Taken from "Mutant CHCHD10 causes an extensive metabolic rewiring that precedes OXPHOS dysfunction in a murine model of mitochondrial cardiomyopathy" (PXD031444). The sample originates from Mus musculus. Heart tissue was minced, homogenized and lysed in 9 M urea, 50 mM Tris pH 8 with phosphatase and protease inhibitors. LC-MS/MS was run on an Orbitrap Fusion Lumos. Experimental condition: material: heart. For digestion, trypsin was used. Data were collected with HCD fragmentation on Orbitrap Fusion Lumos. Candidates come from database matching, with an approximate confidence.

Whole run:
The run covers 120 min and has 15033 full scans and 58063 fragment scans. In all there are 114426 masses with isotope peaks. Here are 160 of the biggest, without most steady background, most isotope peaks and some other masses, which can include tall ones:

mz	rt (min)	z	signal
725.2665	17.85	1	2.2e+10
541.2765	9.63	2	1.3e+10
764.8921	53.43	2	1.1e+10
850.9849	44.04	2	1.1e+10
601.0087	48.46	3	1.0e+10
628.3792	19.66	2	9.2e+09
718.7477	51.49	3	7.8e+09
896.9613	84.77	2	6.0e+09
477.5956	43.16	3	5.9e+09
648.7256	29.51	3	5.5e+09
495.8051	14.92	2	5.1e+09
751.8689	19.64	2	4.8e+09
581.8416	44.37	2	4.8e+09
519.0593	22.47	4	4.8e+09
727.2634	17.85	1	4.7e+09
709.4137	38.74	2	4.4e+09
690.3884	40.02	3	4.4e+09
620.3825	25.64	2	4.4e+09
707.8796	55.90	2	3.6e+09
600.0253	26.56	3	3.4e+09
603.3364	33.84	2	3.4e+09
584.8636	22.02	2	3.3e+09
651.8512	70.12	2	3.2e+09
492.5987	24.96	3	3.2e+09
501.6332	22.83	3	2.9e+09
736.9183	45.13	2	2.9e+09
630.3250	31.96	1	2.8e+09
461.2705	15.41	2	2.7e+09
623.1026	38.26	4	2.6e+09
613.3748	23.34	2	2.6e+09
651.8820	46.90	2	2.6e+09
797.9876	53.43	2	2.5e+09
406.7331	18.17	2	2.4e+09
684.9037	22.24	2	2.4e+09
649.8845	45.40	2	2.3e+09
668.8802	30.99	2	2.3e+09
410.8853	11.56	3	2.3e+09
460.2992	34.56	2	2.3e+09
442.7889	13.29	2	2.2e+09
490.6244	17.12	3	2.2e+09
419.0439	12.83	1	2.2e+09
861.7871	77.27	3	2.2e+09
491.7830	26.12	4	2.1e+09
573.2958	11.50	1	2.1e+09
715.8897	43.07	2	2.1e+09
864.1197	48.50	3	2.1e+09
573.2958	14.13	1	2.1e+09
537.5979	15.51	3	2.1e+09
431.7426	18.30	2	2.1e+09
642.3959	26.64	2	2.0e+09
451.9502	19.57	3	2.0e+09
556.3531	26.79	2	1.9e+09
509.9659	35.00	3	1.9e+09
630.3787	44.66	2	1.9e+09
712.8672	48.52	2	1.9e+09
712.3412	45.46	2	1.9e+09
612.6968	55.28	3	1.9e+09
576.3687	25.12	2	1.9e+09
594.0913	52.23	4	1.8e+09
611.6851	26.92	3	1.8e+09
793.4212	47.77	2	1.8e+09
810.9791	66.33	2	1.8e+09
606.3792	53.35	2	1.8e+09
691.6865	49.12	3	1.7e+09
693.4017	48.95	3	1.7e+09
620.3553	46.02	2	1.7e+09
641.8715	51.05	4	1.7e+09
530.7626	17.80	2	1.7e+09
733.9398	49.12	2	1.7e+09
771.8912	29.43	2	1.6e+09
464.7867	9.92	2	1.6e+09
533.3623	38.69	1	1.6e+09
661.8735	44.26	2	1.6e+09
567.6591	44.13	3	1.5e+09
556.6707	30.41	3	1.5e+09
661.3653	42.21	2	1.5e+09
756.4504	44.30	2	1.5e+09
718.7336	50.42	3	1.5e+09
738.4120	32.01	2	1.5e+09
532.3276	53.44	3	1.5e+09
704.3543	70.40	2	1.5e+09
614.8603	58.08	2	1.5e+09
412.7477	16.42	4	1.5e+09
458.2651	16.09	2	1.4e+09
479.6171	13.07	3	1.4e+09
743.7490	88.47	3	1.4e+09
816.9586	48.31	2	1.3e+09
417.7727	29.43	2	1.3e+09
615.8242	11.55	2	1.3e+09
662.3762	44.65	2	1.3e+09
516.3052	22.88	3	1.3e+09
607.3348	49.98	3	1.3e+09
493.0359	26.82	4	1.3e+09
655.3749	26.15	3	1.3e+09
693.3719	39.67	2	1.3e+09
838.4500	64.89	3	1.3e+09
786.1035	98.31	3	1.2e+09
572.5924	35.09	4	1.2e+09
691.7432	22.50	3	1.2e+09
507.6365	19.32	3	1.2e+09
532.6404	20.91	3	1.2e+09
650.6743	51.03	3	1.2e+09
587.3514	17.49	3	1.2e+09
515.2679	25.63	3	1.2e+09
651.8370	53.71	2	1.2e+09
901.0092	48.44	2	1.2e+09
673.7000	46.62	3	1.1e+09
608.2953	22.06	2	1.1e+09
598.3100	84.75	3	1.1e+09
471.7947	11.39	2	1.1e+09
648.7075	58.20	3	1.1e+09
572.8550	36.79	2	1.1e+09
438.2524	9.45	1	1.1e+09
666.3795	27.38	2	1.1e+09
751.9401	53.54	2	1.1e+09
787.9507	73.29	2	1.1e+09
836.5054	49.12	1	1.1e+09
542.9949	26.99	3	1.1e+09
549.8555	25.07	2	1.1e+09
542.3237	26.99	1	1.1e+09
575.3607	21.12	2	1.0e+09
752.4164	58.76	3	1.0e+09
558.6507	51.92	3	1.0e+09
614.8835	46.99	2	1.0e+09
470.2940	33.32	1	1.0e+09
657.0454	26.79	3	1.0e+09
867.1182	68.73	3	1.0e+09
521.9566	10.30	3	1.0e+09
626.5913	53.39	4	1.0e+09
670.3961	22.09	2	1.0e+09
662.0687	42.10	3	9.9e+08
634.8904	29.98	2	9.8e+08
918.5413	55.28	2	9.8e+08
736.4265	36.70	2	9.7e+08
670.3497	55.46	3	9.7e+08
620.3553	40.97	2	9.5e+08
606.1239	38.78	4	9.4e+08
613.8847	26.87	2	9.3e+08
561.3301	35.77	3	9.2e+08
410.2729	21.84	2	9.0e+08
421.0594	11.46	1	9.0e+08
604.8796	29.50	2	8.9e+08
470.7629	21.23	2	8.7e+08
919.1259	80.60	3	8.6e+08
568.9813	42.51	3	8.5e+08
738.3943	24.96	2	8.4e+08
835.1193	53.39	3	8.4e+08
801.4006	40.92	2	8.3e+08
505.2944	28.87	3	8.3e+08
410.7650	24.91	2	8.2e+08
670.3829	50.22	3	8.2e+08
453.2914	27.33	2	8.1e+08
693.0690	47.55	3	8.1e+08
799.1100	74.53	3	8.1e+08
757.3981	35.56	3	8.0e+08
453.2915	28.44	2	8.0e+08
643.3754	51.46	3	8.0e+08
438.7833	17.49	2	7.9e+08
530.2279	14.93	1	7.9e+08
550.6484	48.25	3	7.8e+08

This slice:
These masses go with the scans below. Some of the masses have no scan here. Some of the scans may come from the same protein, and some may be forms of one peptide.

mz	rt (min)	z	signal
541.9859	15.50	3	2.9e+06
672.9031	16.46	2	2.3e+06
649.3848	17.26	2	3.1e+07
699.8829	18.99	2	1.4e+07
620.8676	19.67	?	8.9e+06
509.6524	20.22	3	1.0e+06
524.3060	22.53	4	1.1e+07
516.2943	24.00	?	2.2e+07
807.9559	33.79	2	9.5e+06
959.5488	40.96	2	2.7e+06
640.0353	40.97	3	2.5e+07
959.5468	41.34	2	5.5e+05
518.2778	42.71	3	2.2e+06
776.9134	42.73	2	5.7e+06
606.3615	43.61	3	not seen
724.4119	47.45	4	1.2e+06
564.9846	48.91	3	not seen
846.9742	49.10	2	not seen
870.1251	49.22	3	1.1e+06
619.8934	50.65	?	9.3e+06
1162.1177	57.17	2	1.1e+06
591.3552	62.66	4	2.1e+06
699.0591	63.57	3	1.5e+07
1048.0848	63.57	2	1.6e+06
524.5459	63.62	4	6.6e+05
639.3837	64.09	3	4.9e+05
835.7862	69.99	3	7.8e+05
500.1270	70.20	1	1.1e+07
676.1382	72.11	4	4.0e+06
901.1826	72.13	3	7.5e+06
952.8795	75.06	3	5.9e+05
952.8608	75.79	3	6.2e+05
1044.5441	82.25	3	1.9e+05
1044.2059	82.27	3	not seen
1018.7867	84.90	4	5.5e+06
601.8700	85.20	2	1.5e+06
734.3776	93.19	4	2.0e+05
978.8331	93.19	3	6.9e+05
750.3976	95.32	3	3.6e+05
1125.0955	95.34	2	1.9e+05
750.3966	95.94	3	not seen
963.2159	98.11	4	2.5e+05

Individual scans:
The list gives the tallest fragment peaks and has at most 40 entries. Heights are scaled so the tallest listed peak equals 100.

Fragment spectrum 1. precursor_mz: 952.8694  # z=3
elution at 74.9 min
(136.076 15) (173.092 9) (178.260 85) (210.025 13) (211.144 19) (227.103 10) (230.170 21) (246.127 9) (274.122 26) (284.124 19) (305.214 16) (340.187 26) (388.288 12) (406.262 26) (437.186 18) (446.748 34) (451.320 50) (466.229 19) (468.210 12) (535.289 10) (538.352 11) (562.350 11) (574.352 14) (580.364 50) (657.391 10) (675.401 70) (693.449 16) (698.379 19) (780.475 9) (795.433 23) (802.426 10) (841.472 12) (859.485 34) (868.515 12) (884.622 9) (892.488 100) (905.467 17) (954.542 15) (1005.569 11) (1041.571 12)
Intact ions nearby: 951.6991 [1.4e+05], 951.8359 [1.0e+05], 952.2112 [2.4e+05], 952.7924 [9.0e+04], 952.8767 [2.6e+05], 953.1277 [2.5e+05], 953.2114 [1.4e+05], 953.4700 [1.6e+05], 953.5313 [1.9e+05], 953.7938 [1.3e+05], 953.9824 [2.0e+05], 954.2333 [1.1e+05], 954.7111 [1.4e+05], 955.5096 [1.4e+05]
Matched peaks:
451.320  y1
538.352  y2
698.379  y3
795.433  y4
892.488  y5
446.748  y5(2+)
1005.569  y6
406.262  b1
574.352  b3
675.401  b4
859.485  b6
657.391  b4-H2O
841.472  b6-H2O
173.092  AT internal
211.144  PL internal
227.103  PE internal
284.124  PEG internal
340.187  PLE internal
468.210  PSPEG internal
305.214  intact tag
Candidate: [+304.2071]-TPATPSPEGVTAVPLEIPPC[+57.0215]SK[+304.2071]
Assignment confidence: fairly confident, 90%
Source protein: Nascent polypeptide-associated complex subunit alpha, muscle-specific form (Naca, P70670)

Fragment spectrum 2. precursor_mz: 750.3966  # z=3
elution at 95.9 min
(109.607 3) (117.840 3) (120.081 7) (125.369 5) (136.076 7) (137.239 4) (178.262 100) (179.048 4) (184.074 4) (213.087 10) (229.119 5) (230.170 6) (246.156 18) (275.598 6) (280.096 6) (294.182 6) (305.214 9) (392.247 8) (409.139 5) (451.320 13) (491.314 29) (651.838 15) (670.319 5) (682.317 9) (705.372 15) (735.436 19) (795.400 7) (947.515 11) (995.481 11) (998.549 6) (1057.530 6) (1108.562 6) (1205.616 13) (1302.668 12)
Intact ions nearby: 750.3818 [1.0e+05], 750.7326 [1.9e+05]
Matched peaks:
246.156  y2
682.317  y6
795.400  y7
995.481  y9
1108.562  y10
1205.616  y11
1302.668  y12
651.838  y12(2+)
392.247  b1
491.314  b2
735.436  b4
947.515  b6
213.087  PD internal
120.081  imm F
305.214  intact tag
Candidate: [+304.2071]-SVPFPDPPLAEISFSN[+0.9840]AR
Assignment confidence: fairly confident, 95%
Source protein: Nascent polypeptide-associated complex subunit alpha, muscle-specific form (Naca, P70670)

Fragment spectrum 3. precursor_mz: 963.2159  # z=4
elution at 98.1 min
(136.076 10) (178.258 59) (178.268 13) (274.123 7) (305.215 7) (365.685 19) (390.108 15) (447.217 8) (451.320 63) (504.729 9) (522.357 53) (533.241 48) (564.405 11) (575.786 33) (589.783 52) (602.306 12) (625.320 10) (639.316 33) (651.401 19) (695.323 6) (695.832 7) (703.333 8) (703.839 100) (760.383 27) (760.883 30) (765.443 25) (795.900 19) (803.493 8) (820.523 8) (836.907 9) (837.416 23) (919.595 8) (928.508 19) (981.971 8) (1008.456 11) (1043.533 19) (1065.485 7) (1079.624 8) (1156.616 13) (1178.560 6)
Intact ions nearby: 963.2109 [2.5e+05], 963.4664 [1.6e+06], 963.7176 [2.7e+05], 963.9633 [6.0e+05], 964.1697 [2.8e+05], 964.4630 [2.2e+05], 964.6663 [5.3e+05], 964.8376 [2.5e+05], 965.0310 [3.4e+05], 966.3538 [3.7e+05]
Matched peaks: -
Candidate: not identified

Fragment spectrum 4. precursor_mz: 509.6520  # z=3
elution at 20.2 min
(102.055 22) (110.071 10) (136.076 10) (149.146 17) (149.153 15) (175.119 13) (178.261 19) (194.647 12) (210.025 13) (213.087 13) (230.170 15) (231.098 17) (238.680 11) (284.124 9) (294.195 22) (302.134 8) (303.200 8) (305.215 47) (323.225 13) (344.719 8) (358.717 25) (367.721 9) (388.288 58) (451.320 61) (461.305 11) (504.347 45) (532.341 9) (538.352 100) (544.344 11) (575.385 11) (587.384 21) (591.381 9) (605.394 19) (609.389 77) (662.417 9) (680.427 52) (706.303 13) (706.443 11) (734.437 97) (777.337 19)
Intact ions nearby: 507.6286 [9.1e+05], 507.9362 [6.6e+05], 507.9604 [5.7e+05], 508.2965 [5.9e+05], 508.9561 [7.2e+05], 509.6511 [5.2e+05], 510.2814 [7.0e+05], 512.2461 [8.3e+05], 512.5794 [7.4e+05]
Matched peaks:
451.320  y1
538.352  y2
609.389  y3
680.427  y4
504.347  b2
605.394  b3
303.200  b3(2+)
734.437  b4
367.721  b4(2+)
591.381  y3-H2O
662.417  y4-H2O
587.384  b3-H2O
294.195  b3-H2O(2+)
358.717  b4-H2O(2+)
706.443  a4
213.087  TE-H2O internal
231.098  TE internal
284.124  ATE-H2O internal
302.134  ATE internal
102.055  imm E
305.215  intact tag
Candidate: K[+304.2071]ATEIAASK[+304.2071]
Assignment confidence: fairly confident, 95%
Source protein: Nascent polypeptide-associated complex subunit alpha, muscle-specific form (Naca, P70670)

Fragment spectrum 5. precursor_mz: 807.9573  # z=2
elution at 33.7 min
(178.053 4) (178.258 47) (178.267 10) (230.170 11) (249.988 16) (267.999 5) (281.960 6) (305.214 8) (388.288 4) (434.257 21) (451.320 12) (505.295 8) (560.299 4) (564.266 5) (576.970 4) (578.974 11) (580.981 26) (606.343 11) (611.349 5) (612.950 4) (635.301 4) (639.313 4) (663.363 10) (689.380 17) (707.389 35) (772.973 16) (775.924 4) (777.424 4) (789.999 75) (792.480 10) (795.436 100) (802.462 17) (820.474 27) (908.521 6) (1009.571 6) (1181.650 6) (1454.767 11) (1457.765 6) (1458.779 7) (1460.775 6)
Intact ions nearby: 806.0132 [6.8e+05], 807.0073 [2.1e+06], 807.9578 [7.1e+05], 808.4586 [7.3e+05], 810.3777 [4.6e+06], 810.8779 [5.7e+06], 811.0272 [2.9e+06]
Matched peaks:
451.320  y1
611.349  y2
795.436  y4
908.521  y5
1009.571  y6
1181.650  y8
434.257  b1
505.295  b2
606.343  b3
707.389  b4
820.474  b5
777.424  y4-H2O
689.380  b4-H2O
802.462  b5-H2O
792.480  a5
305.214  intact tag
Candidate: [+304.2071]-EATTIPSC[+57.0215]K[+304.2071]
Assignment confidence: confident, 99%
Source protein: Nascent polypeptide-associated complex subunit alpha, muscle-specific form (Naca, P70670)

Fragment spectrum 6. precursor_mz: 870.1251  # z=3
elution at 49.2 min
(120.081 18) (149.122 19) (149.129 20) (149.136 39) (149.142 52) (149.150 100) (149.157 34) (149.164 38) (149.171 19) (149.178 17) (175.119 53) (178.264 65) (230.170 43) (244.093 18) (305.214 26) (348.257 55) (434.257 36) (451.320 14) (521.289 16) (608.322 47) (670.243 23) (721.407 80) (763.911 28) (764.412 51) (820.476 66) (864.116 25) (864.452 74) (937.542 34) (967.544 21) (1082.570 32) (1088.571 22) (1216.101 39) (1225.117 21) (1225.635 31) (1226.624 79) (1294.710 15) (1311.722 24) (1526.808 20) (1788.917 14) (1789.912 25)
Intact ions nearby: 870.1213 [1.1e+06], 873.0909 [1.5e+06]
Matched peaks:
175.119  y1
937.542  y5
1311.722  y9
1526.808  y11
763.911  y11(2+)
1788.917  y13
434.257  b1
521.289  b2
608.322  b3
721.407  b4
820.476  b5
967.544  b6
1082.570  b7
864.452  precursor-NH3(3+)
120.081  imm F
305.214  intact tag
764.412  y11(2+)+i
1789.912  y13+i
Candidate: [+304.2071]-ESSLVFDSQSSSISNK[+304.2071]ER
Assignment confidence: fairly confident, 90%
Source protein: Aminopeptidase N (Anpep, P97449)

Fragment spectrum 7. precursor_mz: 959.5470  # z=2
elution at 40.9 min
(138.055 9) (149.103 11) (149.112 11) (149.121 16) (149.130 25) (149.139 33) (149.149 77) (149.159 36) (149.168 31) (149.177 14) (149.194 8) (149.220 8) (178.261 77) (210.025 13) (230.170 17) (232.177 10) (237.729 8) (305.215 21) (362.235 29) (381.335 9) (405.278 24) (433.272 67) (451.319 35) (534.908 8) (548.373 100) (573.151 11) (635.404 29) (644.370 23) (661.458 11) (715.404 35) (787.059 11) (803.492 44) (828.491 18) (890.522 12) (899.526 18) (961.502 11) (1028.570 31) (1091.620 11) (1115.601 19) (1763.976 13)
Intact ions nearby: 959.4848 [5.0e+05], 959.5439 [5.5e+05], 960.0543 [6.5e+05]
Matched peaks:
451.319  y1
548.373  y2
635.404  y3
803.492  y5
890.522  y6
362.235  b1
433.272  b2
644.370  b4
715.404  b5
828.491  b6
899.526  b7
1028.570  b8
1115.601  b9
405.278  a2
305.215  intact tag
Candidate: [+304.2071]-GAPNALAESPASPK[+304.2071]
Assignment confidence: confident, 99%
Source protein: Nascent polypeptide-associated complex subunit alpha, muscle-specific form (Naca, P70670)

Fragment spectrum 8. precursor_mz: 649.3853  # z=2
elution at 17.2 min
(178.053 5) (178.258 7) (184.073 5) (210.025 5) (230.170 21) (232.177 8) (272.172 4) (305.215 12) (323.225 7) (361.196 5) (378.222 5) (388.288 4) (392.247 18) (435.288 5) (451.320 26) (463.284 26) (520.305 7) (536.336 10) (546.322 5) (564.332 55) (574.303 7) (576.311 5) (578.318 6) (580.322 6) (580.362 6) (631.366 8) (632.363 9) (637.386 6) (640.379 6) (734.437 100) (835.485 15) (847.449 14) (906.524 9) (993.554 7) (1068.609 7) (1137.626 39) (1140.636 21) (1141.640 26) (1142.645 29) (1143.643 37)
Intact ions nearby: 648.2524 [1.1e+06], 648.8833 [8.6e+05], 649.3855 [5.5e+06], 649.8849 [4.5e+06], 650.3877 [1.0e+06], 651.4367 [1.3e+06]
Matched peaks:
451.320  y1
580.362  y2
637.386  y3
734.437  y4
835.485  y5
906.524  y6
392.247  b1
463.284  b2
564.332  b3
847.449  b6
546.322  b3-H2O
435.288  a2
536.336  a3
640.379  precursor-H2O(2+)
305.215  intact tag
Candidate: [+304.2071]-SATPGEK[+304.2071]
Assignment confidence: confident, 99%
Source protein: Nascent polypeptide-associated complex subunit alpha, muscle-specific form (Naca, P70670)

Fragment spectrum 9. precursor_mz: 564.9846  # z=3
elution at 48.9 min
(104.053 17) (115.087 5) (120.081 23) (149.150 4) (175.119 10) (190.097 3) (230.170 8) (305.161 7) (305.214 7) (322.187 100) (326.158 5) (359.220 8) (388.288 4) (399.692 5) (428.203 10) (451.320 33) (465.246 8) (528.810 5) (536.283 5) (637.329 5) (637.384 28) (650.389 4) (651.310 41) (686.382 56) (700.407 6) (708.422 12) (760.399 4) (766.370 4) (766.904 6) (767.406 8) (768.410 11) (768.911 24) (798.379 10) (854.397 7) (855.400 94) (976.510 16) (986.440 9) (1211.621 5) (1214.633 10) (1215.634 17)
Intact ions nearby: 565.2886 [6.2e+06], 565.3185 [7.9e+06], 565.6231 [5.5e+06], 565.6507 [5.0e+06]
Matched peaks:
175.119  y1
322.187  y2
637.329  y5
766.370  y6
976.510  y8
359.220  b5(2+)
528.810  b8(2+)
686.382  b11(2+)
305.161  y2-NH3
700.407  b5-NH3
120.081  imm F
305.214  intact tag
Candidate: [+304.2071]-GAAGRPLELSDFR
Assignment confidence: fairly confident, 90%
Source protein: Lamina-associated polypeptide 2, isoforms beta/delta/epsilon/gamma (Tmpo, Q61029)
Probably mixed in: [+304.2071]-C[+57.0215]ADFGMAADK[+304.2071] (3+), giving y1 451.320, b2 536.283, y3 637.384, b3 651.310, y4 708.422, b4 798.379, b5 855.400, b6 986.440

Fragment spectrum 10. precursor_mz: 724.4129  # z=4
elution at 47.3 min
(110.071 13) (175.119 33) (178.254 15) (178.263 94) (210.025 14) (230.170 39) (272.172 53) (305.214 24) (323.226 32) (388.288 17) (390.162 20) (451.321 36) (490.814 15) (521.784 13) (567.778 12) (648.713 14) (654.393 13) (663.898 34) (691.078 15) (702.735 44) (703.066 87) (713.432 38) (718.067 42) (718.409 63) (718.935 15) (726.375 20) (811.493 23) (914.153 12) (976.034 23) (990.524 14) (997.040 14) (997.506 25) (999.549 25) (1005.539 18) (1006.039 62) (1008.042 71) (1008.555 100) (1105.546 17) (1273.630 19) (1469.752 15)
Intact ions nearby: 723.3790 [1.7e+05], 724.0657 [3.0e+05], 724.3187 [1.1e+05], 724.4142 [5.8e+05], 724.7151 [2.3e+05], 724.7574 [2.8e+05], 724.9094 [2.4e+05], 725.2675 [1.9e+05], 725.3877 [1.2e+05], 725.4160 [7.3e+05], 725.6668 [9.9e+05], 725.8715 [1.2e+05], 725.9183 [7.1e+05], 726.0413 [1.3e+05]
Matched peaks:
175.119  y1
1105.546  y10
1273.630  y12
1469.752  y14
663.898  b8(2+)
713.432  b9(2+)
811.493  b11(2+)
726.375  y14-H2O(2+)
718.409  b5-H2O
305.214  intact tag
Candidate: [+304.2071]-ASATTASK[+304.2071]VPVPAETQEVAVSSR
Assignment confidence: tentative, 60%
Source protein: Nascent polypeptide-associated complex subunit alpha, muscle-specific form (Naca, P70670), if the peptide is right

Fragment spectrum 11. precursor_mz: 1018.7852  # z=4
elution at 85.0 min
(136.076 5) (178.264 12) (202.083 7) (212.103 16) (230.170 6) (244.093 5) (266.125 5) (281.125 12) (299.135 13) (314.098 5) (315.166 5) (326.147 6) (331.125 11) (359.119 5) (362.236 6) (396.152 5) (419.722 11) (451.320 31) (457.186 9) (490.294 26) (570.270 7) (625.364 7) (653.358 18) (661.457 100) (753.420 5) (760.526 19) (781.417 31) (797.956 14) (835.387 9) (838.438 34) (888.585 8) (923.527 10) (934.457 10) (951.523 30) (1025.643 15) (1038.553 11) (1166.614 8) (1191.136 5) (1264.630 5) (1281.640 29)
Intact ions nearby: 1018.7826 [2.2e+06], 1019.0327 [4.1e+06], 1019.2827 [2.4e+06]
Matched peaks:
451.320  y1
661.457  y3
760.526  y4
888.585  y5
1025.643  y6
797.956  y11(2+)
362.236  b1
490.294  b2
653.358  b3
781.417  b4
838.438  b5
951.523  b6
1038.553  b7
1166.614  b8
1281.640  b9
625.364  a3
753.420  a4
923.527  a6
202.083  NS internal
212.103  PN internal
244.093  QD internal
266.125  HQ internal
281.125  PNS-H2O internal
299.135  PNS internal
315.166  NSL internal
326.147  PNN internal
331.125  SQD internal
359.119  DQD internal
457.186  PNNM internal
570.270  PNNMI internal
136.076  imm Y
Candidate: [+304.2071]-GQYQGLSQDPNSLSNLDQDLPNNMIHQVPIK[+304.2071]
Assignment confidence: confident, 99%
Source protein: UDP-glucose:glycoprotein glucosyltransferase 1 (Uggt1, Q6P5E4)

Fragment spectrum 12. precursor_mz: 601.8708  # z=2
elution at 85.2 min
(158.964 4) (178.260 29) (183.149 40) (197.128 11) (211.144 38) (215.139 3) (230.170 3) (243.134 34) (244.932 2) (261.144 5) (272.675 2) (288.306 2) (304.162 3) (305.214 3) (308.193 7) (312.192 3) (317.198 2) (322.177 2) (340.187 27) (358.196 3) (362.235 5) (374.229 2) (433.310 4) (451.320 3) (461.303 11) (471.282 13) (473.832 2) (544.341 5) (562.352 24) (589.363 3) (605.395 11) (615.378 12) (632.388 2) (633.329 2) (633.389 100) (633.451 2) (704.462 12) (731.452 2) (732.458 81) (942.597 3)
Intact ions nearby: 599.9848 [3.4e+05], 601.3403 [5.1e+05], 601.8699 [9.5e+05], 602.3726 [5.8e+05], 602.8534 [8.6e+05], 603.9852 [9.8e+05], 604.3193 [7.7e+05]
Matched peaks:
261.144  y2
374.229  y3
471.282  y4
362.235  b1
461.303  b2
562.352  b3
633.389  b4
732.458  b5
942.597  b7
243.134  y2-H2O
544.341  b3-H2O
615.378  b4-H2O
433.310  a2
605.395  a4
704.462  a5
183.149  PL-CO internal
197.128  VP internal
211.144  PL internal
322.177  PLE-H2O internal
340.187  PLE internal
305.214  intact tag
Candidate: [+304.2071]-GVTAVPLEI
Assignment confidence: confident, 99%
Source protein: Nascent polypeptide-associated complex subunit alpha, muscle-specific form (Naca, P70670)

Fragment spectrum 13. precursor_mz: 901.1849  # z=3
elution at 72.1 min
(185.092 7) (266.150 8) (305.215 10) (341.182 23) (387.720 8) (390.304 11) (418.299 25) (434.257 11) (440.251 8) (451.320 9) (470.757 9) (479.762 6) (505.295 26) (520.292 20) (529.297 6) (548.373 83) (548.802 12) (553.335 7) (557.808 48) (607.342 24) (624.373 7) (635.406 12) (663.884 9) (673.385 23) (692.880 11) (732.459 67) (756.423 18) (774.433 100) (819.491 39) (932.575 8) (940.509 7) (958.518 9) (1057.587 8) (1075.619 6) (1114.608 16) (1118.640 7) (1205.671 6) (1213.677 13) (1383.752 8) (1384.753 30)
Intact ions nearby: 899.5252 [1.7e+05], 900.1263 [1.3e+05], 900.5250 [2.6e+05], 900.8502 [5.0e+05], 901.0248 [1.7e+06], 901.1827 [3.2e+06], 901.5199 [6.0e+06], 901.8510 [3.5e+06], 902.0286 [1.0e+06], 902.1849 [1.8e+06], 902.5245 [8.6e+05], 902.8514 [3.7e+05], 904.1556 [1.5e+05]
Matched peaks:
451.320  y1
548.373  y2
635.406  y3
732.459  y4
819.491  y5
932.575  y6
1118.640  y8
1205.671  y9
434.257  b1
505.295  b2
673.385  b4
774.433  b5
958.518  b7
1057.587  b8
1114.608  b9
1213.677  b10
756.423  b5-H2O
940.509  b7-H2O
185.092  PS internal
341.182  APAT internal
440.251  PSVGV internal
553.335  PSVGVI internal
305.215  intact tag
Candidate: [+304.2071]-EAPATPSVGVIAVSGEISPSPK[+304.2071]
Assignment confidence: confident, 99%
Source protein: Nascent polypeptide-associated complex subunit alpha, muscle-specific form (Naca, P70670)

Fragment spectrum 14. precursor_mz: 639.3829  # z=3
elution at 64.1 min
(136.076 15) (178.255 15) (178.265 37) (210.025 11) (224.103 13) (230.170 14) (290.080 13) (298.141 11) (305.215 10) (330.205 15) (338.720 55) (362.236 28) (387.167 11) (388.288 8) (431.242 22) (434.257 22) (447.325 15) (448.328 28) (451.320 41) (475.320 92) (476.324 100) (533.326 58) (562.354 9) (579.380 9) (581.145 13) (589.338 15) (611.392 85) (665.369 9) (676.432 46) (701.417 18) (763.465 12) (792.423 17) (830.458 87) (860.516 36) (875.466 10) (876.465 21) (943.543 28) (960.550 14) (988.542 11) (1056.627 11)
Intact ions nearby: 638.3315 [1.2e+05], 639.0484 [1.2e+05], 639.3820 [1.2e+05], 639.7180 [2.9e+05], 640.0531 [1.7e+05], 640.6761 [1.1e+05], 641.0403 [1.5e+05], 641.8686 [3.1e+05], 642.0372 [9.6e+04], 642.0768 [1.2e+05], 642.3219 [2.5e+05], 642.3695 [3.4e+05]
Matched peaks:
451.320  y1
579.380  y2
676.432  y3
338.720  y3(2+)
763.465  y4
860.516  y5
434.257  b1
533.326  b2
701.417  b4
830.458  b5
943.543  b6
1056.627  b7
562.354  y2-NH3
330.205  y3-NH3(2+)
298.141  PAE internal
305.215  intact tag
Candidate: [+304.2071]-Q[+0.9840]VPAEILPSPQK[+304.2071]
Assignment confidence: confident, 99%
Source protein: Nascent polypeptide-associated complex subunit alpha, muscle-specific form (Naca, P70670)

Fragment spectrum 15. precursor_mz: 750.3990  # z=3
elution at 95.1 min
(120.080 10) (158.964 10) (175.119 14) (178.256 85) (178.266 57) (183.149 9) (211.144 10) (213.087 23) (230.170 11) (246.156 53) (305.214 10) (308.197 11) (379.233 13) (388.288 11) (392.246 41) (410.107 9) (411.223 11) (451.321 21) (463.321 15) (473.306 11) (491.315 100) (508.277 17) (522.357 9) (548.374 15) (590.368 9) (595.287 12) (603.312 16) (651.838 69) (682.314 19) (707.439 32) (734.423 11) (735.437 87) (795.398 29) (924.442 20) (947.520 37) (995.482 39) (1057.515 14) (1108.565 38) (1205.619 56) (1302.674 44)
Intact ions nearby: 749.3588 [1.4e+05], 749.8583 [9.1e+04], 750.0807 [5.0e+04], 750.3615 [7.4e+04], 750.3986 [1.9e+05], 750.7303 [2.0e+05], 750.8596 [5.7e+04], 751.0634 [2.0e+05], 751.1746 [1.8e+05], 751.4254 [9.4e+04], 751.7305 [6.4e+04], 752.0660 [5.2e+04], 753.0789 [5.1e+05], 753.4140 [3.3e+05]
Same precursor as scan 2. The peaks in common include scan 2's y2, y6, y7, y9, y10, y11, y12 and y12(2+).
Matched peaks:
175.119  y1
246.156  y2
595.287  y5
682.314  y6
795.398  y7
924.442  y8
995.482  y9
1108.565  y10
1205.619  y11
603.312  y11(2+)
1302.674  y12
651.838  y12(2+)
392.246  b1
491.315  b2
735.437  b4
947.520  b6
473.306  b2-H2O
463.321  a2
707.439  a4
183.149  PL-CO internal
211.144  PL internal
213.087  PD internal
308.197  PPL internal
379.233  PPLA internal
411.223  PLAE internal
508.277  PPLAE internal
120.080  imm F
305.214  intact tag
Candidate: [+304.2071]-SVPFPDPPLAEISFSN[+0.9840]AR
Assignment confidence: confident, 98%
Source protein: Nascent polypeptide-associated complex subunit alpha, muscle-specific form (Naca, P70670)

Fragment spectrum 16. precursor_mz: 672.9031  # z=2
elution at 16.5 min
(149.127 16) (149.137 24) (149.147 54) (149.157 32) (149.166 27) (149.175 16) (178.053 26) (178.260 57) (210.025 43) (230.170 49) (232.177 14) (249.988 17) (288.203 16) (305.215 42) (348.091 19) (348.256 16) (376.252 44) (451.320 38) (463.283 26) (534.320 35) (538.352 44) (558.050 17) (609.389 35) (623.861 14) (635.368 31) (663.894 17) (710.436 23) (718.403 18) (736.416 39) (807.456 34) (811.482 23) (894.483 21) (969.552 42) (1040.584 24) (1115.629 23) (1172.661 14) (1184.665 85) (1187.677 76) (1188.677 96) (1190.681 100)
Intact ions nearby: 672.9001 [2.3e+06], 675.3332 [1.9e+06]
Matched peaks:
451.320  y1
538.352  y2
609.389  y3
710.436  y4
811.482  y5
969.552  y7
376.252  b1
463.283  b2
534.320  b3
635.368  b4
736.416  b5
807.456  b6
894.483  b7
718.403  b5-H2O
348.256  a1
663.894  precursor-H2O(2+)
305.215  intact tag
Candidate: [+304.2071]-ASATTASK[+304.2071]
Assignment confidence: confident, 99%
Source protein: Nascent polypeptide-associated complex subunit alpha, muscle-specific form (Naca, P70670)

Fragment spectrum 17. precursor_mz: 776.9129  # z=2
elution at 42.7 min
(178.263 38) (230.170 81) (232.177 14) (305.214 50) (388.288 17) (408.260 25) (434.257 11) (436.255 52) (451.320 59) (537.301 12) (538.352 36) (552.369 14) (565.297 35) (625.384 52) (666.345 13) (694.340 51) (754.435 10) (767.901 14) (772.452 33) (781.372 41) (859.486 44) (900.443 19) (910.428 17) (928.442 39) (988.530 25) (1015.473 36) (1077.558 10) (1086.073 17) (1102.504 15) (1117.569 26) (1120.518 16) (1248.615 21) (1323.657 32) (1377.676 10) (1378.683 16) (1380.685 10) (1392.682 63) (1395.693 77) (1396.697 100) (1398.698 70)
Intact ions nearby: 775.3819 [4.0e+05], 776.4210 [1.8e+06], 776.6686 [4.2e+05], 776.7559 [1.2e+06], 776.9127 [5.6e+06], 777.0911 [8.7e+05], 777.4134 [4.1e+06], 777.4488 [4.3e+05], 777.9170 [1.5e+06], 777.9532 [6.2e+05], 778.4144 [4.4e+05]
Matched peaks:
451.320  y1
538.352  y2
625.384  y3
772.452  y4
859.486  y5
988.530  y6
1117.569  y7
436.255  b1
565.297  b2
694.340  b3
781.372  b4
928.442  b5
1015.473  b6
1102.504  b7
754.435  y4-H2O
910.428  b5-H2O
408.260  a1
537.301  a2
666.345  a3
900.443  a5
767.901  precursor-H2O(2+)
305.214  intact tag
Candidate: [+304.2071]-MEESFSSK[+304.2071]
Assignment confidence: confident, 99%
Source protein: Lamina-associated polypeptide 2, isoforms beta/delta/epsilon/gamma (Tmpo, Q61029)

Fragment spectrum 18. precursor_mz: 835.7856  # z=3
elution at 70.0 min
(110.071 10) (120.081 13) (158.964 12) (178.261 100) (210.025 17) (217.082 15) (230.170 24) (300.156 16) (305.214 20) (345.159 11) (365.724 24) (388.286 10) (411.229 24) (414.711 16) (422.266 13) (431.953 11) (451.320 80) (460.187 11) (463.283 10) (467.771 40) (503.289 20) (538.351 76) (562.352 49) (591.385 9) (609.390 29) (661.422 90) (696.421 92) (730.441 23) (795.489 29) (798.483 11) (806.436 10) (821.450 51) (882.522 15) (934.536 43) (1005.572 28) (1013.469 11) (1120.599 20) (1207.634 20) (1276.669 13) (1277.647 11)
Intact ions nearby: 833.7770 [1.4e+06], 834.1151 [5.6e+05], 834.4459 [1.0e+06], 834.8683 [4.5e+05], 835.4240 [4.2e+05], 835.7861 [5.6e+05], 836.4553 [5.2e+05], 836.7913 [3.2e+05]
Matched peaks:
451.320  y1
538.351  y2
609.390  y3
696.421  y4
795.489  y5
882.522  y6
463.283  b2
562.352  b3
661.422  b4
821.450  b5
934.536  b6
1005.572  b7
1120.599  b8
1207.634  b9
217.082  DT internal
300.156  LAD internal
345.159  C[+57.0215]LA internal
460.187  C[+57.0215]LAD internal
305.214  intact tag
Candidate: [+304.2071]-GTVVC[+57.0215]LADSSLDTSVSASK[+304.2071]
Assignment confidence: confident, 99%
Source protein: Nascent polypeptide-associated complex subunit alpha, muscle-specific form (Naca, P70670)

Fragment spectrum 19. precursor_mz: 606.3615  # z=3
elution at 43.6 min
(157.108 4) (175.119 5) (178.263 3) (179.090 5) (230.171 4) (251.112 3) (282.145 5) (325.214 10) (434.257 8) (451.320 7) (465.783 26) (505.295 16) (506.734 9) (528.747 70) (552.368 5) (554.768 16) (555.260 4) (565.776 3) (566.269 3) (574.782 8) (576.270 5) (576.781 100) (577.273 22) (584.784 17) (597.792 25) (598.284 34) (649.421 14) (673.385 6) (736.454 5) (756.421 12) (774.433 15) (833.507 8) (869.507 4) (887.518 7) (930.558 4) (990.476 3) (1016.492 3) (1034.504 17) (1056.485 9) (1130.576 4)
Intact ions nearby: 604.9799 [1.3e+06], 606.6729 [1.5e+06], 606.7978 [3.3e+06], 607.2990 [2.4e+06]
Matched peaks:
451.320  y1
552.368  y2
649.421  y3
325.214  y3(2+)
736.454  y4
833.507  y5
930.558  y6
465.783  y6(2+)
434.257  b1
505.295  b2
673.385  b4
774.433  b5
887.518  b6
756.421  b5-H2O
869.507  b6-H2O
282.145  PPS internal
Candidate: [+304.2071]-EAPATLPPSPTK[+304.2071]
Assignment confidence: confident, 99%
Source protein: Nascent polypeptide-associated complex subunit alpha, muscle-specific form (Naca, P70670)

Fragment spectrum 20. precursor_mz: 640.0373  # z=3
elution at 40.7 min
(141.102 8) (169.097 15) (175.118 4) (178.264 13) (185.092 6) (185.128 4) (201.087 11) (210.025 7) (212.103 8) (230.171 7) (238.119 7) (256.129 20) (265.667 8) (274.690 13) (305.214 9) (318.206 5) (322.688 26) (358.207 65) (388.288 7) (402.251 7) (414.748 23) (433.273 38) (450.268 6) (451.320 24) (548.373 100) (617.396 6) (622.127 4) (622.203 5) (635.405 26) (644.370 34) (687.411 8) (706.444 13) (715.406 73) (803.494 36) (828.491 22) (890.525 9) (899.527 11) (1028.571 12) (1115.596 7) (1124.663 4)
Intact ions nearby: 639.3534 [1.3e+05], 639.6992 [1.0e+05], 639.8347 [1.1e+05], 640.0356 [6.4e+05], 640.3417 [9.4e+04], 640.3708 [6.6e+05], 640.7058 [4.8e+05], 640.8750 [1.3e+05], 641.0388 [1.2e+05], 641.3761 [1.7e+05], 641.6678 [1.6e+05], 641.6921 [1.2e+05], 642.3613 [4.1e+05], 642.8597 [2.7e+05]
The same neutral mass as scan 7, at another charge and at about the same time. Recurring here: scan 7's b7, b8, b9, y1, y2, y3, y5 and y6.
Matched peaks:
451.320  y1
548.373  y2
274.690  y2(2+)
635.405  y3
318.206  y3(2+)
706.444  y4
803.494  y5
402.251  y5(2+)
890.525  y6
433.273  b2
644.370  b4
715.406  b5
828.491  b6
899.527  b7
1028.571  b8
1115.596  b9
617.396  y3-H2O
687.411  a5
141.102  AP-CO internal
169.097  AP internal
185.092  SP internal
185.128  AL internal
201.087  AE internal
212.103  PN internal
238.119  SPA-H2O internal
256.129  SPA internal
305.214  intact tag
Candidate: [+304.2071]-GAPNALAESPASPK[+304.2071]
Assignment confidence: confident, 99%
Source protein: Nascent polypeptide-associated complex subunit alpha, muscle-specific form (Naca, P70670)

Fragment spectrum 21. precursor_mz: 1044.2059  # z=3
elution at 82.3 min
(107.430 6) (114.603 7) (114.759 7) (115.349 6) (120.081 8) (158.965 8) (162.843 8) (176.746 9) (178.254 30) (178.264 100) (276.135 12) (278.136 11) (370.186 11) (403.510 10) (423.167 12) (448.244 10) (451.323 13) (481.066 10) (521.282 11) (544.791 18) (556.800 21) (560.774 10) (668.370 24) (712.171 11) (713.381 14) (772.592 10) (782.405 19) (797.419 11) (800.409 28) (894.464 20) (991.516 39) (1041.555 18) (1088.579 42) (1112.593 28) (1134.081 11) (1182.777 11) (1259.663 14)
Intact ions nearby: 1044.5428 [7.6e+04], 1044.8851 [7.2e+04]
Matched peaks:
451.323  y1
668.370  y3
797.419  y4
894.464  y5
991.516  y6
1088.579  y7
544.791  y7(2+)
713.381  b4
800.409  b5
1041.555  b7
1112.593  b8
1259.663  b9
782.405  b5-H2O
276.135  FQ internal
120.081  imm F
Candidate: [+304.2071]-SYSASIQAFQQIAVDEPPPEGC[+57.0215]K[+304.2071]
Assignment confidence: confident, 99%
Source protein: UDP-glucose:glycoprotein glucosyltransferase 1 (Uggt1, Q6P5E4)

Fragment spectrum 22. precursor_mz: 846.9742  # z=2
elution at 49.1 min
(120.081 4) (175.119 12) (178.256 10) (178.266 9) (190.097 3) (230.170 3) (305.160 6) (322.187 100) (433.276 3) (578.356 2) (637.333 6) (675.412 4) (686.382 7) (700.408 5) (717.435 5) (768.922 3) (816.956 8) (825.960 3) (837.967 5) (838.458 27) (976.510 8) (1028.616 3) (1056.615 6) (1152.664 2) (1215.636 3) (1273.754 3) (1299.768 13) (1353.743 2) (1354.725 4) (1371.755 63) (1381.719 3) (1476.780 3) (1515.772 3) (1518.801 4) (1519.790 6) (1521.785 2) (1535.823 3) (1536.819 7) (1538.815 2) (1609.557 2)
Same neutral mass as scan 9, at another charge and at about the same time. Recurring here: scan 9's b11(2+), y1, y2, y5 and y8.
Matched peaks:
175.119  y1
322.187  y2
637.333  y5
976.510  y8
433.276  b2
717.435  b5
1056.615  b8
1371.755  b11
686.382  b11(2+)
305.160  y2-NH3
700.408  b5-NH3
1152.664  b9-NH3
1353.743  b11-H2O
1354.725  b11-NH3
1028.616  a8
837.967  precursor-H2O(2+)
838.458  precursor-NH3(2+)
120.081  imm F
Candidate: [+304.2071]-GAAGRPLELSDFR
Assignment confidence: fairly confident, 90%
Source protein: Lamina-associated polypeptide 2, isoforms beta/delta/epsilon/gamma (Tmpo, Q61029)

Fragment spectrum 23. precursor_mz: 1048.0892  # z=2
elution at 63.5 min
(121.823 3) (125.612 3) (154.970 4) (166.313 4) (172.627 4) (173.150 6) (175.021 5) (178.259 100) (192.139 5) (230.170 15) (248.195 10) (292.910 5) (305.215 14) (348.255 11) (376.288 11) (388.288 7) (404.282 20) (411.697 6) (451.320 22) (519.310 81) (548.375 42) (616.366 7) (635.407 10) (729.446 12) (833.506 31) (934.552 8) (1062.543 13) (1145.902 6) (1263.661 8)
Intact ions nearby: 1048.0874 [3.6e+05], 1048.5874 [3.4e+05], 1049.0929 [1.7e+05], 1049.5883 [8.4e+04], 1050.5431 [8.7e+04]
Matched peaks:
451.320  y1
548.375  y2
635.407  y3
833.506  y5
934.552  y6
404.282  b1
519.310  b2
616.366  b3
729.446  b4
1062.543  b7
376.288  a1
305.215  intact tag
Candidate: [+304.2071]-VDPIMSDVTPTSPK[+304.2071]
Assignment confidence: confident, 99%
Source protein: Nascent polypeptide-associated complex subunit alpha, muscle-specific form (Naca, P70670)

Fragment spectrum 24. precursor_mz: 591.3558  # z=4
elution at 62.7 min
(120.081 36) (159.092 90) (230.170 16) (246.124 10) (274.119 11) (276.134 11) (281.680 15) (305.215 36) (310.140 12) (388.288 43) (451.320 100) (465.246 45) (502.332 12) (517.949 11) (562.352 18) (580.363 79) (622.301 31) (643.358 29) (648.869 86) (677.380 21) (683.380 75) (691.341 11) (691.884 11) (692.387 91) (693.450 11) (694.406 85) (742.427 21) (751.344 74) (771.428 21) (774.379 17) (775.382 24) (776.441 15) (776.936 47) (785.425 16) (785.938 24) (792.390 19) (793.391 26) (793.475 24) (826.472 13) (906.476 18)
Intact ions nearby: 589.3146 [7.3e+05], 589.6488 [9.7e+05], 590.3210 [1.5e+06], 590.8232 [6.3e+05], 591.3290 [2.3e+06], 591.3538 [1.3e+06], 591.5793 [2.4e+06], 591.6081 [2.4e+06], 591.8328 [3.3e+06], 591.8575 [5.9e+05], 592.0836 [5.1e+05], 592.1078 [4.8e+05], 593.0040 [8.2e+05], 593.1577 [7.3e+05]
Matched peaks:
451.320  y1
580.363  y2
693.450  y3
643.358  b9(2+)
742.427  b11(2+)
785.938  b12(2+)
562.352  y2-H2O
281.680  y2-H2O(2+)
776.936  b12-H2O(2+)
826.472  b13-H2O(2+)
465.246  VEHV internal
305.215  intact tag
Candidate: TGETVK[+304.2071]VEHVVSVLEK[+304.2071]
Assignment confidence: fairly confident, 85%
Source protein: UDP-glucose:glycoprotein glucosyltransferase 1 (Uggt1, Q6P5E4)

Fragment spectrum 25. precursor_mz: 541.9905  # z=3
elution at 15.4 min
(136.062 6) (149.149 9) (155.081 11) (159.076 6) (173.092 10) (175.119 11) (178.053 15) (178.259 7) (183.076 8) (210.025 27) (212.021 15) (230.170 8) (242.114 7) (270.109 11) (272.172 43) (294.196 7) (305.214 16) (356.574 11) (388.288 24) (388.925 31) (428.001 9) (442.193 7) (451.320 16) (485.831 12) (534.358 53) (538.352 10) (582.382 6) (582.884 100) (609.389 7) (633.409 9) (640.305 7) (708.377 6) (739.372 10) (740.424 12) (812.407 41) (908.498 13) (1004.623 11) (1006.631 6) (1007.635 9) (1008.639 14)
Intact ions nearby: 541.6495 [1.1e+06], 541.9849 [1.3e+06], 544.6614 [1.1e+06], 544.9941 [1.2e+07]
Matched peaks:
451.320  y1
485.831  y3(2+)
534.358  y4(2+)
582.884  y5(2+)
633.409  y6(2+)
183.076  b2-H2O
270.109  b3-H2O
442.193  b5-H2O
173.092  a2
305.214  intact tag
Candidate: EASATPPSK[+304.2071]K[+304.2071]
Assignment confidence: confident, 98%
Source protein: Nascent polypeptide-associated complex subunit alpha, muscle-specific form (Naca, P70670)

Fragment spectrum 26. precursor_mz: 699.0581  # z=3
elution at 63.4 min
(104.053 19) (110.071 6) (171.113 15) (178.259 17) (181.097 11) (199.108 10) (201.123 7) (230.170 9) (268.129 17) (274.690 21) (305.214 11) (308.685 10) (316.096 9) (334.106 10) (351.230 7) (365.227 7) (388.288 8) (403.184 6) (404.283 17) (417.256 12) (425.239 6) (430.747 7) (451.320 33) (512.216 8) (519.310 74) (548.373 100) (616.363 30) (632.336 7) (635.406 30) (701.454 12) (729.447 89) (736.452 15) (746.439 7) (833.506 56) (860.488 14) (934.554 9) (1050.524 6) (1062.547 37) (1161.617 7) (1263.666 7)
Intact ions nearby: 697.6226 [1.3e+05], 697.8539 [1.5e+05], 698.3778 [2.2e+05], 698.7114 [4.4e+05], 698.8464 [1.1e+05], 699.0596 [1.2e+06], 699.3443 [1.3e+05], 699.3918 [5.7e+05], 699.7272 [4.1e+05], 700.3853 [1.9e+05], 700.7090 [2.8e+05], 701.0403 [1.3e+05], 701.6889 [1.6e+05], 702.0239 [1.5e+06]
The same neutral mass as scan 23, at another charge and at about the same time. Recurring here: that scan's b3, b4, b7, y1, y2, y3, y5 and y6.
Matched peaks:
451.320  y1
548.373  y2
274.690  y2(2+)
635.406  y3
736.452  y4
833.506  y5
417.256  y5(2+)
934.554  y6
404.283  b1
519.310  b2
616.363  b3
729.447  b4
860.488  b5
1062.547  b7
1161.617  b8
701.454  a4
171.113  TP-CO internal
181.097  TP-H2O internal
199.108  TP internal
201.123  VT internal
316.096  MSD-H2O internal
334.106  MSD internal
403.184  SDVT internal
104.053  imm M
305.214  intact tag
Candidate: [+304.2071]-VDPIMSDVTPTSPK[+304.2071]
Assignment confidence: confident, 99%
Source protein: Nascent polypeptide-associated complex subunit alpha, muscle-specific form (Naca, P70670)

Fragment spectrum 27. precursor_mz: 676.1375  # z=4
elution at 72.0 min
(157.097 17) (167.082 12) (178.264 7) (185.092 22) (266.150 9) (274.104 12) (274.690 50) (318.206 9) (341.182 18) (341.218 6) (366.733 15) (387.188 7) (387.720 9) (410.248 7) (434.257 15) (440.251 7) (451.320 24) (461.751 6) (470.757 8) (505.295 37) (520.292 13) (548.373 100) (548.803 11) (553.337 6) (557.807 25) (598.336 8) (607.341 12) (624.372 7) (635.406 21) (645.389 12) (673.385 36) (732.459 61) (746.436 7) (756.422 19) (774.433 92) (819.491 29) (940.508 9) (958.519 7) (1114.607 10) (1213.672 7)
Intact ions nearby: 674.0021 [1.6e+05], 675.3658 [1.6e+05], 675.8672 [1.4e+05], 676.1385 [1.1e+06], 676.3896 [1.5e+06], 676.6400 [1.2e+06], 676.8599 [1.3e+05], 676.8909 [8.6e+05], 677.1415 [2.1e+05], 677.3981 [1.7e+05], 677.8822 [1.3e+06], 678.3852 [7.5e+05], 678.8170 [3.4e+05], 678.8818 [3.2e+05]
The same neutral mass as scan 13, in a different charge state and at about the same time. Recurring here: scan 13's b7, b9, b10, y1, y2, y3, y4 and y5.
Matched peaks:
451.320  y1
548.373  y2
274.690  y2(2+)
635.406  y3
318.206  y3(2+)
732.459  y4
366.733  y4(2+)
819.491  y5
410.248  y5(2+)
434.257  b1
505.295  b2
673.385  b4
774.433  b5
958.519  b7
1114.607  b9
1213.672  b10
756.422  b5-H2O
940.508  b7-H2O
645.389  a4
746.436  a5
157.097  VG internal
167.082  PS-H2O internal
185.092  PS internal
274.104  SGE internal
341.182  APAT internal
341.218  GVIA internal
387.188  SGEI internal
440.251  PSVGV internal
553.337  PSVGVI internal
Candidate: [+304.2071]-EAPATPSVGVIAVSGEISPSPK[+304.2071]
Assignment confidence: confident, 99%
Source protein: Nascent polypeptide-associated complex subunit alpha, muscle-specific form (Naca, P70670)

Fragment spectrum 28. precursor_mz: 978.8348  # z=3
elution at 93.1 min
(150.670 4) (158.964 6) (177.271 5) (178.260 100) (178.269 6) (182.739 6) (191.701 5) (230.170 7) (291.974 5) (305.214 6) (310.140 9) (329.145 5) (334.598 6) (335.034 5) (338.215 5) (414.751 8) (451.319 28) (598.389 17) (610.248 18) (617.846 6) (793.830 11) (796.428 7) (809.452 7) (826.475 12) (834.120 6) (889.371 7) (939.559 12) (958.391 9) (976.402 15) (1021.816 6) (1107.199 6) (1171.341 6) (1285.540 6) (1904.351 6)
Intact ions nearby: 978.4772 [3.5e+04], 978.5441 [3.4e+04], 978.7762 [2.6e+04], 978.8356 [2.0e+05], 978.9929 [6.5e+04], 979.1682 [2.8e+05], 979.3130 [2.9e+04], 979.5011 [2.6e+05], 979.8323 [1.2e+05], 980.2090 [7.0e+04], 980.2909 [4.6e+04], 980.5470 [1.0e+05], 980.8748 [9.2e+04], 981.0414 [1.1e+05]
Matched peaks:
451.319  y1
598.389  y2
826.475  y4
939.559  y5
889.371  b8
976.402  b9
1285.540  b12
809.452  y4-NH3
958.391  b9-H2O
310.140  PPD internal
329.145  NDV internal
610.248  PPDAND internal
305.214  intact tag
Candidate: IYSHDGTDSPPDANDVVVILNNFK[+304.2071]
Assignment confidence: fairly confident, 90%
Source protein: UDP-glucose:glycoprotein glucosyltransferase 1 (Uggt1, Q6P5E4)

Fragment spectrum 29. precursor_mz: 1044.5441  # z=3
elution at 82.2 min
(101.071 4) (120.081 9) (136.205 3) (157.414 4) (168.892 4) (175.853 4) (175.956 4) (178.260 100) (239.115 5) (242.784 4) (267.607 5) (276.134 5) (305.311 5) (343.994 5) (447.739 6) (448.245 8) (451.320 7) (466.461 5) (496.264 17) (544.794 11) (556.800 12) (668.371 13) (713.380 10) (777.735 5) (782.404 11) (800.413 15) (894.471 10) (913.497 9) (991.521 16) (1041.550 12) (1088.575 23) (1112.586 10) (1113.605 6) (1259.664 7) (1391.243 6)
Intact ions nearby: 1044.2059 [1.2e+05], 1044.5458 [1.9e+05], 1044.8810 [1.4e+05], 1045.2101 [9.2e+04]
Matched peaks:
451.320  y1
668.371  y3
894.471  y5
447.739  y5(2+)
991.521  y6
496.264  y6(2+)
1088.575  y7
544.794  y7(2+)
713.380  b4
800.413  b5
913.497  b6
1041.550  b7
1112.586  b8
1259.664  b9
782.404  b5-H2O
276.134  FQ internal
101.071  imm Q
120.081  imm F
Candidate: [+304.2071]-SYSASIQAFQQIAVDEPPPEGC[+57.0215]K[+304.2071] as its M+1 isotope
Assignment confidence: confident, 98%
Source protein: UDP-glucose:glycoprotein glucosyltransferase 1 (Uggt1, Q6P5E4)

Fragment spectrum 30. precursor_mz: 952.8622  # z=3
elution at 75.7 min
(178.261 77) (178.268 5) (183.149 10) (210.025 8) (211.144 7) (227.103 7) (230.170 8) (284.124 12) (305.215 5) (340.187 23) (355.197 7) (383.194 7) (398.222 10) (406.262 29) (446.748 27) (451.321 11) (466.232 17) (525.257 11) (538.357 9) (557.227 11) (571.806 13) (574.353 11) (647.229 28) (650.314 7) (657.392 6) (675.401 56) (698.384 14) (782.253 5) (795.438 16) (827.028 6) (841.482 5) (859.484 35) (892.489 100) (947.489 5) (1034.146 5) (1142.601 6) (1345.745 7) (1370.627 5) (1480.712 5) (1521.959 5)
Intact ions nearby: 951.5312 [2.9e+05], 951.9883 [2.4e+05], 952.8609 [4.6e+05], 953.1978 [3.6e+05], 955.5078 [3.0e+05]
Same precursor as scan 1. Shared peaks include scan 1's b4, b6, y1, y2, y3, y4, y5 and y5(2+).
Matched peaks:
451.321  y1
538.357  y2
698.384  y3
795.438  y4
398.222  y4(2+)
892.489  y5
446.748  y5(2+)
406.262  b1
574.353  b3
675.401  b4
859.484  b6
1142.601  b9
657.392  b4-H2O
841.482  b6-H2O
183.149  PL-CO internal
211.144  PL internal
227.103  PE internal
284.124  PEG internal
340.187  PLE internal
383.194  TPSP internal
305.215  intact tag
Candidate: [+304.2071]-TPATPSPEGVTAVPLEIPPC[+57.0215]SK[+304.2071]
Assignment confidence: fairly confident, 90%
Source protein: Nascent polypeptide-associated complex subunit alpha, muscle-specific form (Naca, P70670)

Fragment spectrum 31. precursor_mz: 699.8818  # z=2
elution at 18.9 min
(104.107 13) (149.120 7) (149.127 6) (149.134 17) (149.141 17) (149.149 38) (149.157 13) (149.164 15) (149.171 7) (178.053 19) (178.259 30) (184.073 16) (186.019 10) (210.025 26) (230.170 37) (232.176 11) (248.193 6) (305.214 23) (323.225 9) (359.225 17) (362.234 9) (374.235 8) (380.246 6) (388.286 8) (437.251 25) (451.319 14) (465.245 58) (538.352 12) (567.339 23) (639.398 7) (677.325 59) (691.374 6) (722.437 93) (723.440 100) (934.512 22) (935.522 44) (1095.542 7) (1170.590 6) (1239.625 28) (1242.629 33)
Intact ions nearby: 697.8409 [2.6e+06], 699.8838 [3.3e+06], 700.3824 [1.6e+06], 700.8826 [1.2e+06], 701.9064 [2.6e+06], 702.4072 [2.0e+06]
Matched peaks:
451.319  y1
538.352  y2
722.437  y4
934.512  y6
465.245  b1
677.325  b3
437.251  a1
691.374  precursor-NH3(2+)
305.214  intact tag
Candidate: [+304.2071]-C[+57.0215]PDPSSK[+304.2071]
Assignment confidence: fairly confident, 95%
Source protein: Nascent polypeptide-associated complex subunit alpha, muscle-specific form (Naca, P70670)

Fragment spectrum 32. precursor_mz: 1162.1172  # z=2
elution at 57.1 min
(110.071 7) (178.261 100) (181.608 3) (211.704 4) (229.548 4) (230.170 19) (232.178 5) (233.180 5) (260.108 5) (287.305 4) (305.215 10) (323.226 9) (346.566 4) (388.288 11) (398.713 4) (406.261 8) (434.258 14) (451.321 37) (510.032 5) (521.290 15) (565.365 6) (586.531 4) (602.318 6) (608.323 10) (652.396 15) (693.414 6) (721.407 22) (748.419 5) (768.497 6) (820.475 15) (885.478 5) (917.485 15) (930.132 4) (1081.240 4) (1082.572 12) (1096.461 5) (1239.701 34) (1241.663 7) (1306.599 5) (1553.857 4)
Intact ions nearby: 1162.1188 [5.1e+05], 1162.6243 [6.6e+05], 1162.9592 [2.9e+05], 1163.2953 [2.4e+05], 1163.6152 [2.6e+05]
Against scan 6, the neutral mass is about 285.13 Da lighter. Recurring here: that scan's b1, b2, b3, b4, b5 and b7. Shifted by that mass: that scan's y5 to 652.396 (y3 here), y11 to 1241.663 (y9 here).
Matched peaks:
451.321  y1
565.365  y2
652.396  y3
1241.663  y9
434.258  b1
521.290  b2
608.323  b3
721.407  b4
820.475  b5
1082.572  b7
406.261  a1
693.414  a4
305.215  intact tag
Candidate: [+304.2071]-ESSLVFDSQSSSISNK[+304.2071]
Assignment confidence: confident, 99%
Source protein: Aminopeptidase N (Anpep, P97449)

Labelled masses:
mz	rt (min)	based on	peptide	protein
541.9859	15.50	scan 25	EASATPPSK[+304.2071]K[+304.2071]	Naca
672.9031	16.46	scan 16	[+304.2071]-ASATTASK[+304.2071]	Naca
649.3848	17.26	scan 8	[+304.2071]-SATPGEK[+304.2071]	Naca
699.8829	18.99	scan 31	[+304.2071]-C[+57.0215]PDPSSK[+304.2071]	Naca
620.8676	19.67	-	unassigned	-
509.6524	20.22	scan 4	K[+304.2071]ATEIAASK[+304.2071]	Naca
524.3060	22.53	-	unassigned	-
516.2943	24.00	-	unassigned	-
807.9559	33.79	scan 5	[+304.2071]-EATTIPSC[+57.0215]K[+304.2071]	Naca
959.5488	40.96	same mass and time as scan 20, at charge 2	[+304.2071]-GAPNALAESPASPK[+304.2071]	Naca
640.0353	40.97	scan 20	[+304.2071]-GAPNALAESPASPK[+304.2071]	Naca
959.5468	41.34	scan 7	[+304.2071]-GAPNALAESPASPK[+304.2071]	Naca
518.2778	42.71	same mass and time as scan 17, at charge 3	[+304.2071]-MEESFSSK[+304.2071]	Tmpo
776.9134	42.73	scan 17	[+304.2071]-MEESFSSK[+304.2071]	Tmpo
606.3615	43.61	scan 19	[+304.2071]-EAPATLPPSPTK[+304.2071]	Naca
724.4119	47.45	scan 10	[+304.2071]-ASATTASK[+304.2071]VPVPAETQEVAVSSR (uncertain)	Naca, if the peptide is right
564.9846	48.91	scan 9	[+304.2071]-GAAGRPLELSDFR	Tmpo
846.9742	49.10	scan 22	[+304.2071]-GAAGRPLELSDFR	Tmpo
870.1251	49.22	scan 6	[+304.2071]-ESSLVFDSQSSSISNK[+304.2071]ER	Anpep
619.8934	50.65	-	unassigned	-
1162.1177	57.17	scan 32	[+304.2071]-ESSLVFDSQSSSISNK[+304.2071]	Anpep
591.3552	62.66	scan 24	TGETVK[+304.2071]VEHVVSVLEK[+304.2071]	Uggt1
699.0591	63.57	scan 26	[+304.2071]-VDPIMSDVTPTSPK[+304.2071]	Naca
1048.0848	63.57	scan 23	[+304.2071]-VDPIMSDVTPTSPK[+304.2071]	Naca
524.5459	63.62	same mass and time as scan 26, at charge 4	[+304.2071]-VDPIMSDVTPTSPK[+304.2071]	Naca
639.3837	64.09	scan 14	[+304.2071]-Q[+0.9840]VPAEILPSPQK[+304.2071]	Naca
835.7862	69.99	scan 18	[+304.2071]-GTVVC[+57.0215]LADSSLDTSVSASK[+304.2071]	Naca
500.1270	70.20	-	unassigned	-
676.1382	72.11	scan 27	[+304.2071]-EAPATPSVGVIAVSGEISPSPK[+304.2071]	Naca
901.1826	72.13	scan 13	[+304.2071]-EAPATPSVGVIAVSGEISPSPK[+304.2071]	Naca
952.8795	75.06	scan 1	[+304.2071]-TPATPSPEGVTAVPLEIPPC[+57.0215]SK[+304.2071]	Naca
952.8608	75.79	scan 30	[+304.2071]-TPATPSPEGVTAVPLEIPPC[+57.0215]SK[+304.2071]	Naca
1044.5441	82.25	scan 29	[+304.2071]-SYSASIQAFQQIAVDEPPPEGC[+57.0215]K[+304.2071] as its M+1 isotope	Uggt1
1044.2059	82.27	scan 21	[+304.2071]-SYSASIQAFQQIAVDEPPPEGC[+57.0215]K[+304.2071]	Uggt1
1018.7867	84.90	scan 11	[+304.2071]-GQYQGLSQDPNSLSNLDQDLPNNMIHQVPIK[+304.2071]	Uggt1
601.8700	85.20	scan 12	[+304.2071]-GVTAVPLEI	Naca
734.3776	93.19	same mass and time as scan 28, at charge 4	IYSHDGTDSPPDANDVVVILNNFK[+304.2071]	Uggt1
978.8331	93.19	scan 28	IYSHDGTDSPPDANDVVVILNNFK[+304.2071]	Uggt1
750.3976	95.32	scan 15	[+304.2071]-SVPFPDPPLAEISFSN[+0.9840]AR	Naca
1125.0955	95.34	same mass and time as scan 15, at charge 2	[+304.2071]-SVPFPDPPLAEISFSN[+0.9840]AR	Naca
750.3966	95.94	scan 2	[+304.2071]-SVPFPDPPLAEISFSN[+0.9840]AR	Naca
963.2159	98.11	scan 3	unassigned	-

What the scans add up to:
- Scans 1, 2, 4, 5, 7, 8, 12, 13, 14, 15, 16, 18, 19, 20, 23, 25, 26, 27, 30 and 31: 15 peptides of Nascent polypeptide-associated complex subunit alpha, muscle-specific form (Naca, P70670). These scans cover residues 647-664, 691-709, 782-793, 811-824, 918-926, 992-1013, 1064-1070, 1189-1210, 1274-1287, 1315-1324, 1521-1528, 1571-1582, 1671-1679 and 1820-1826 of its 2187 residues. Scan 10 may belong here too.
- Scans 6 and 32: 2 peptides of Aminopeptidase N (Anpep, P97449). These scans cover residues 363-380 of its 966 residues.
- Scans 9, 17 and 22: 2 peptides of Lamina-associated polypeptide 2, isoforms beta/delta/epsilon/gamma (Tmpo, Q61029). These scans cover residues 368-388 of its 452 residues.
- Scans 11, 21, 24, 28 and 29: 4 peptides of UDP-glucose:glycoprotein glucosyltransferase 1 (Uggt1, Q6P5E4). These scans cover residues 126-148, 580-595, 1178-1201 and 1436-1466 of its 1551 residues.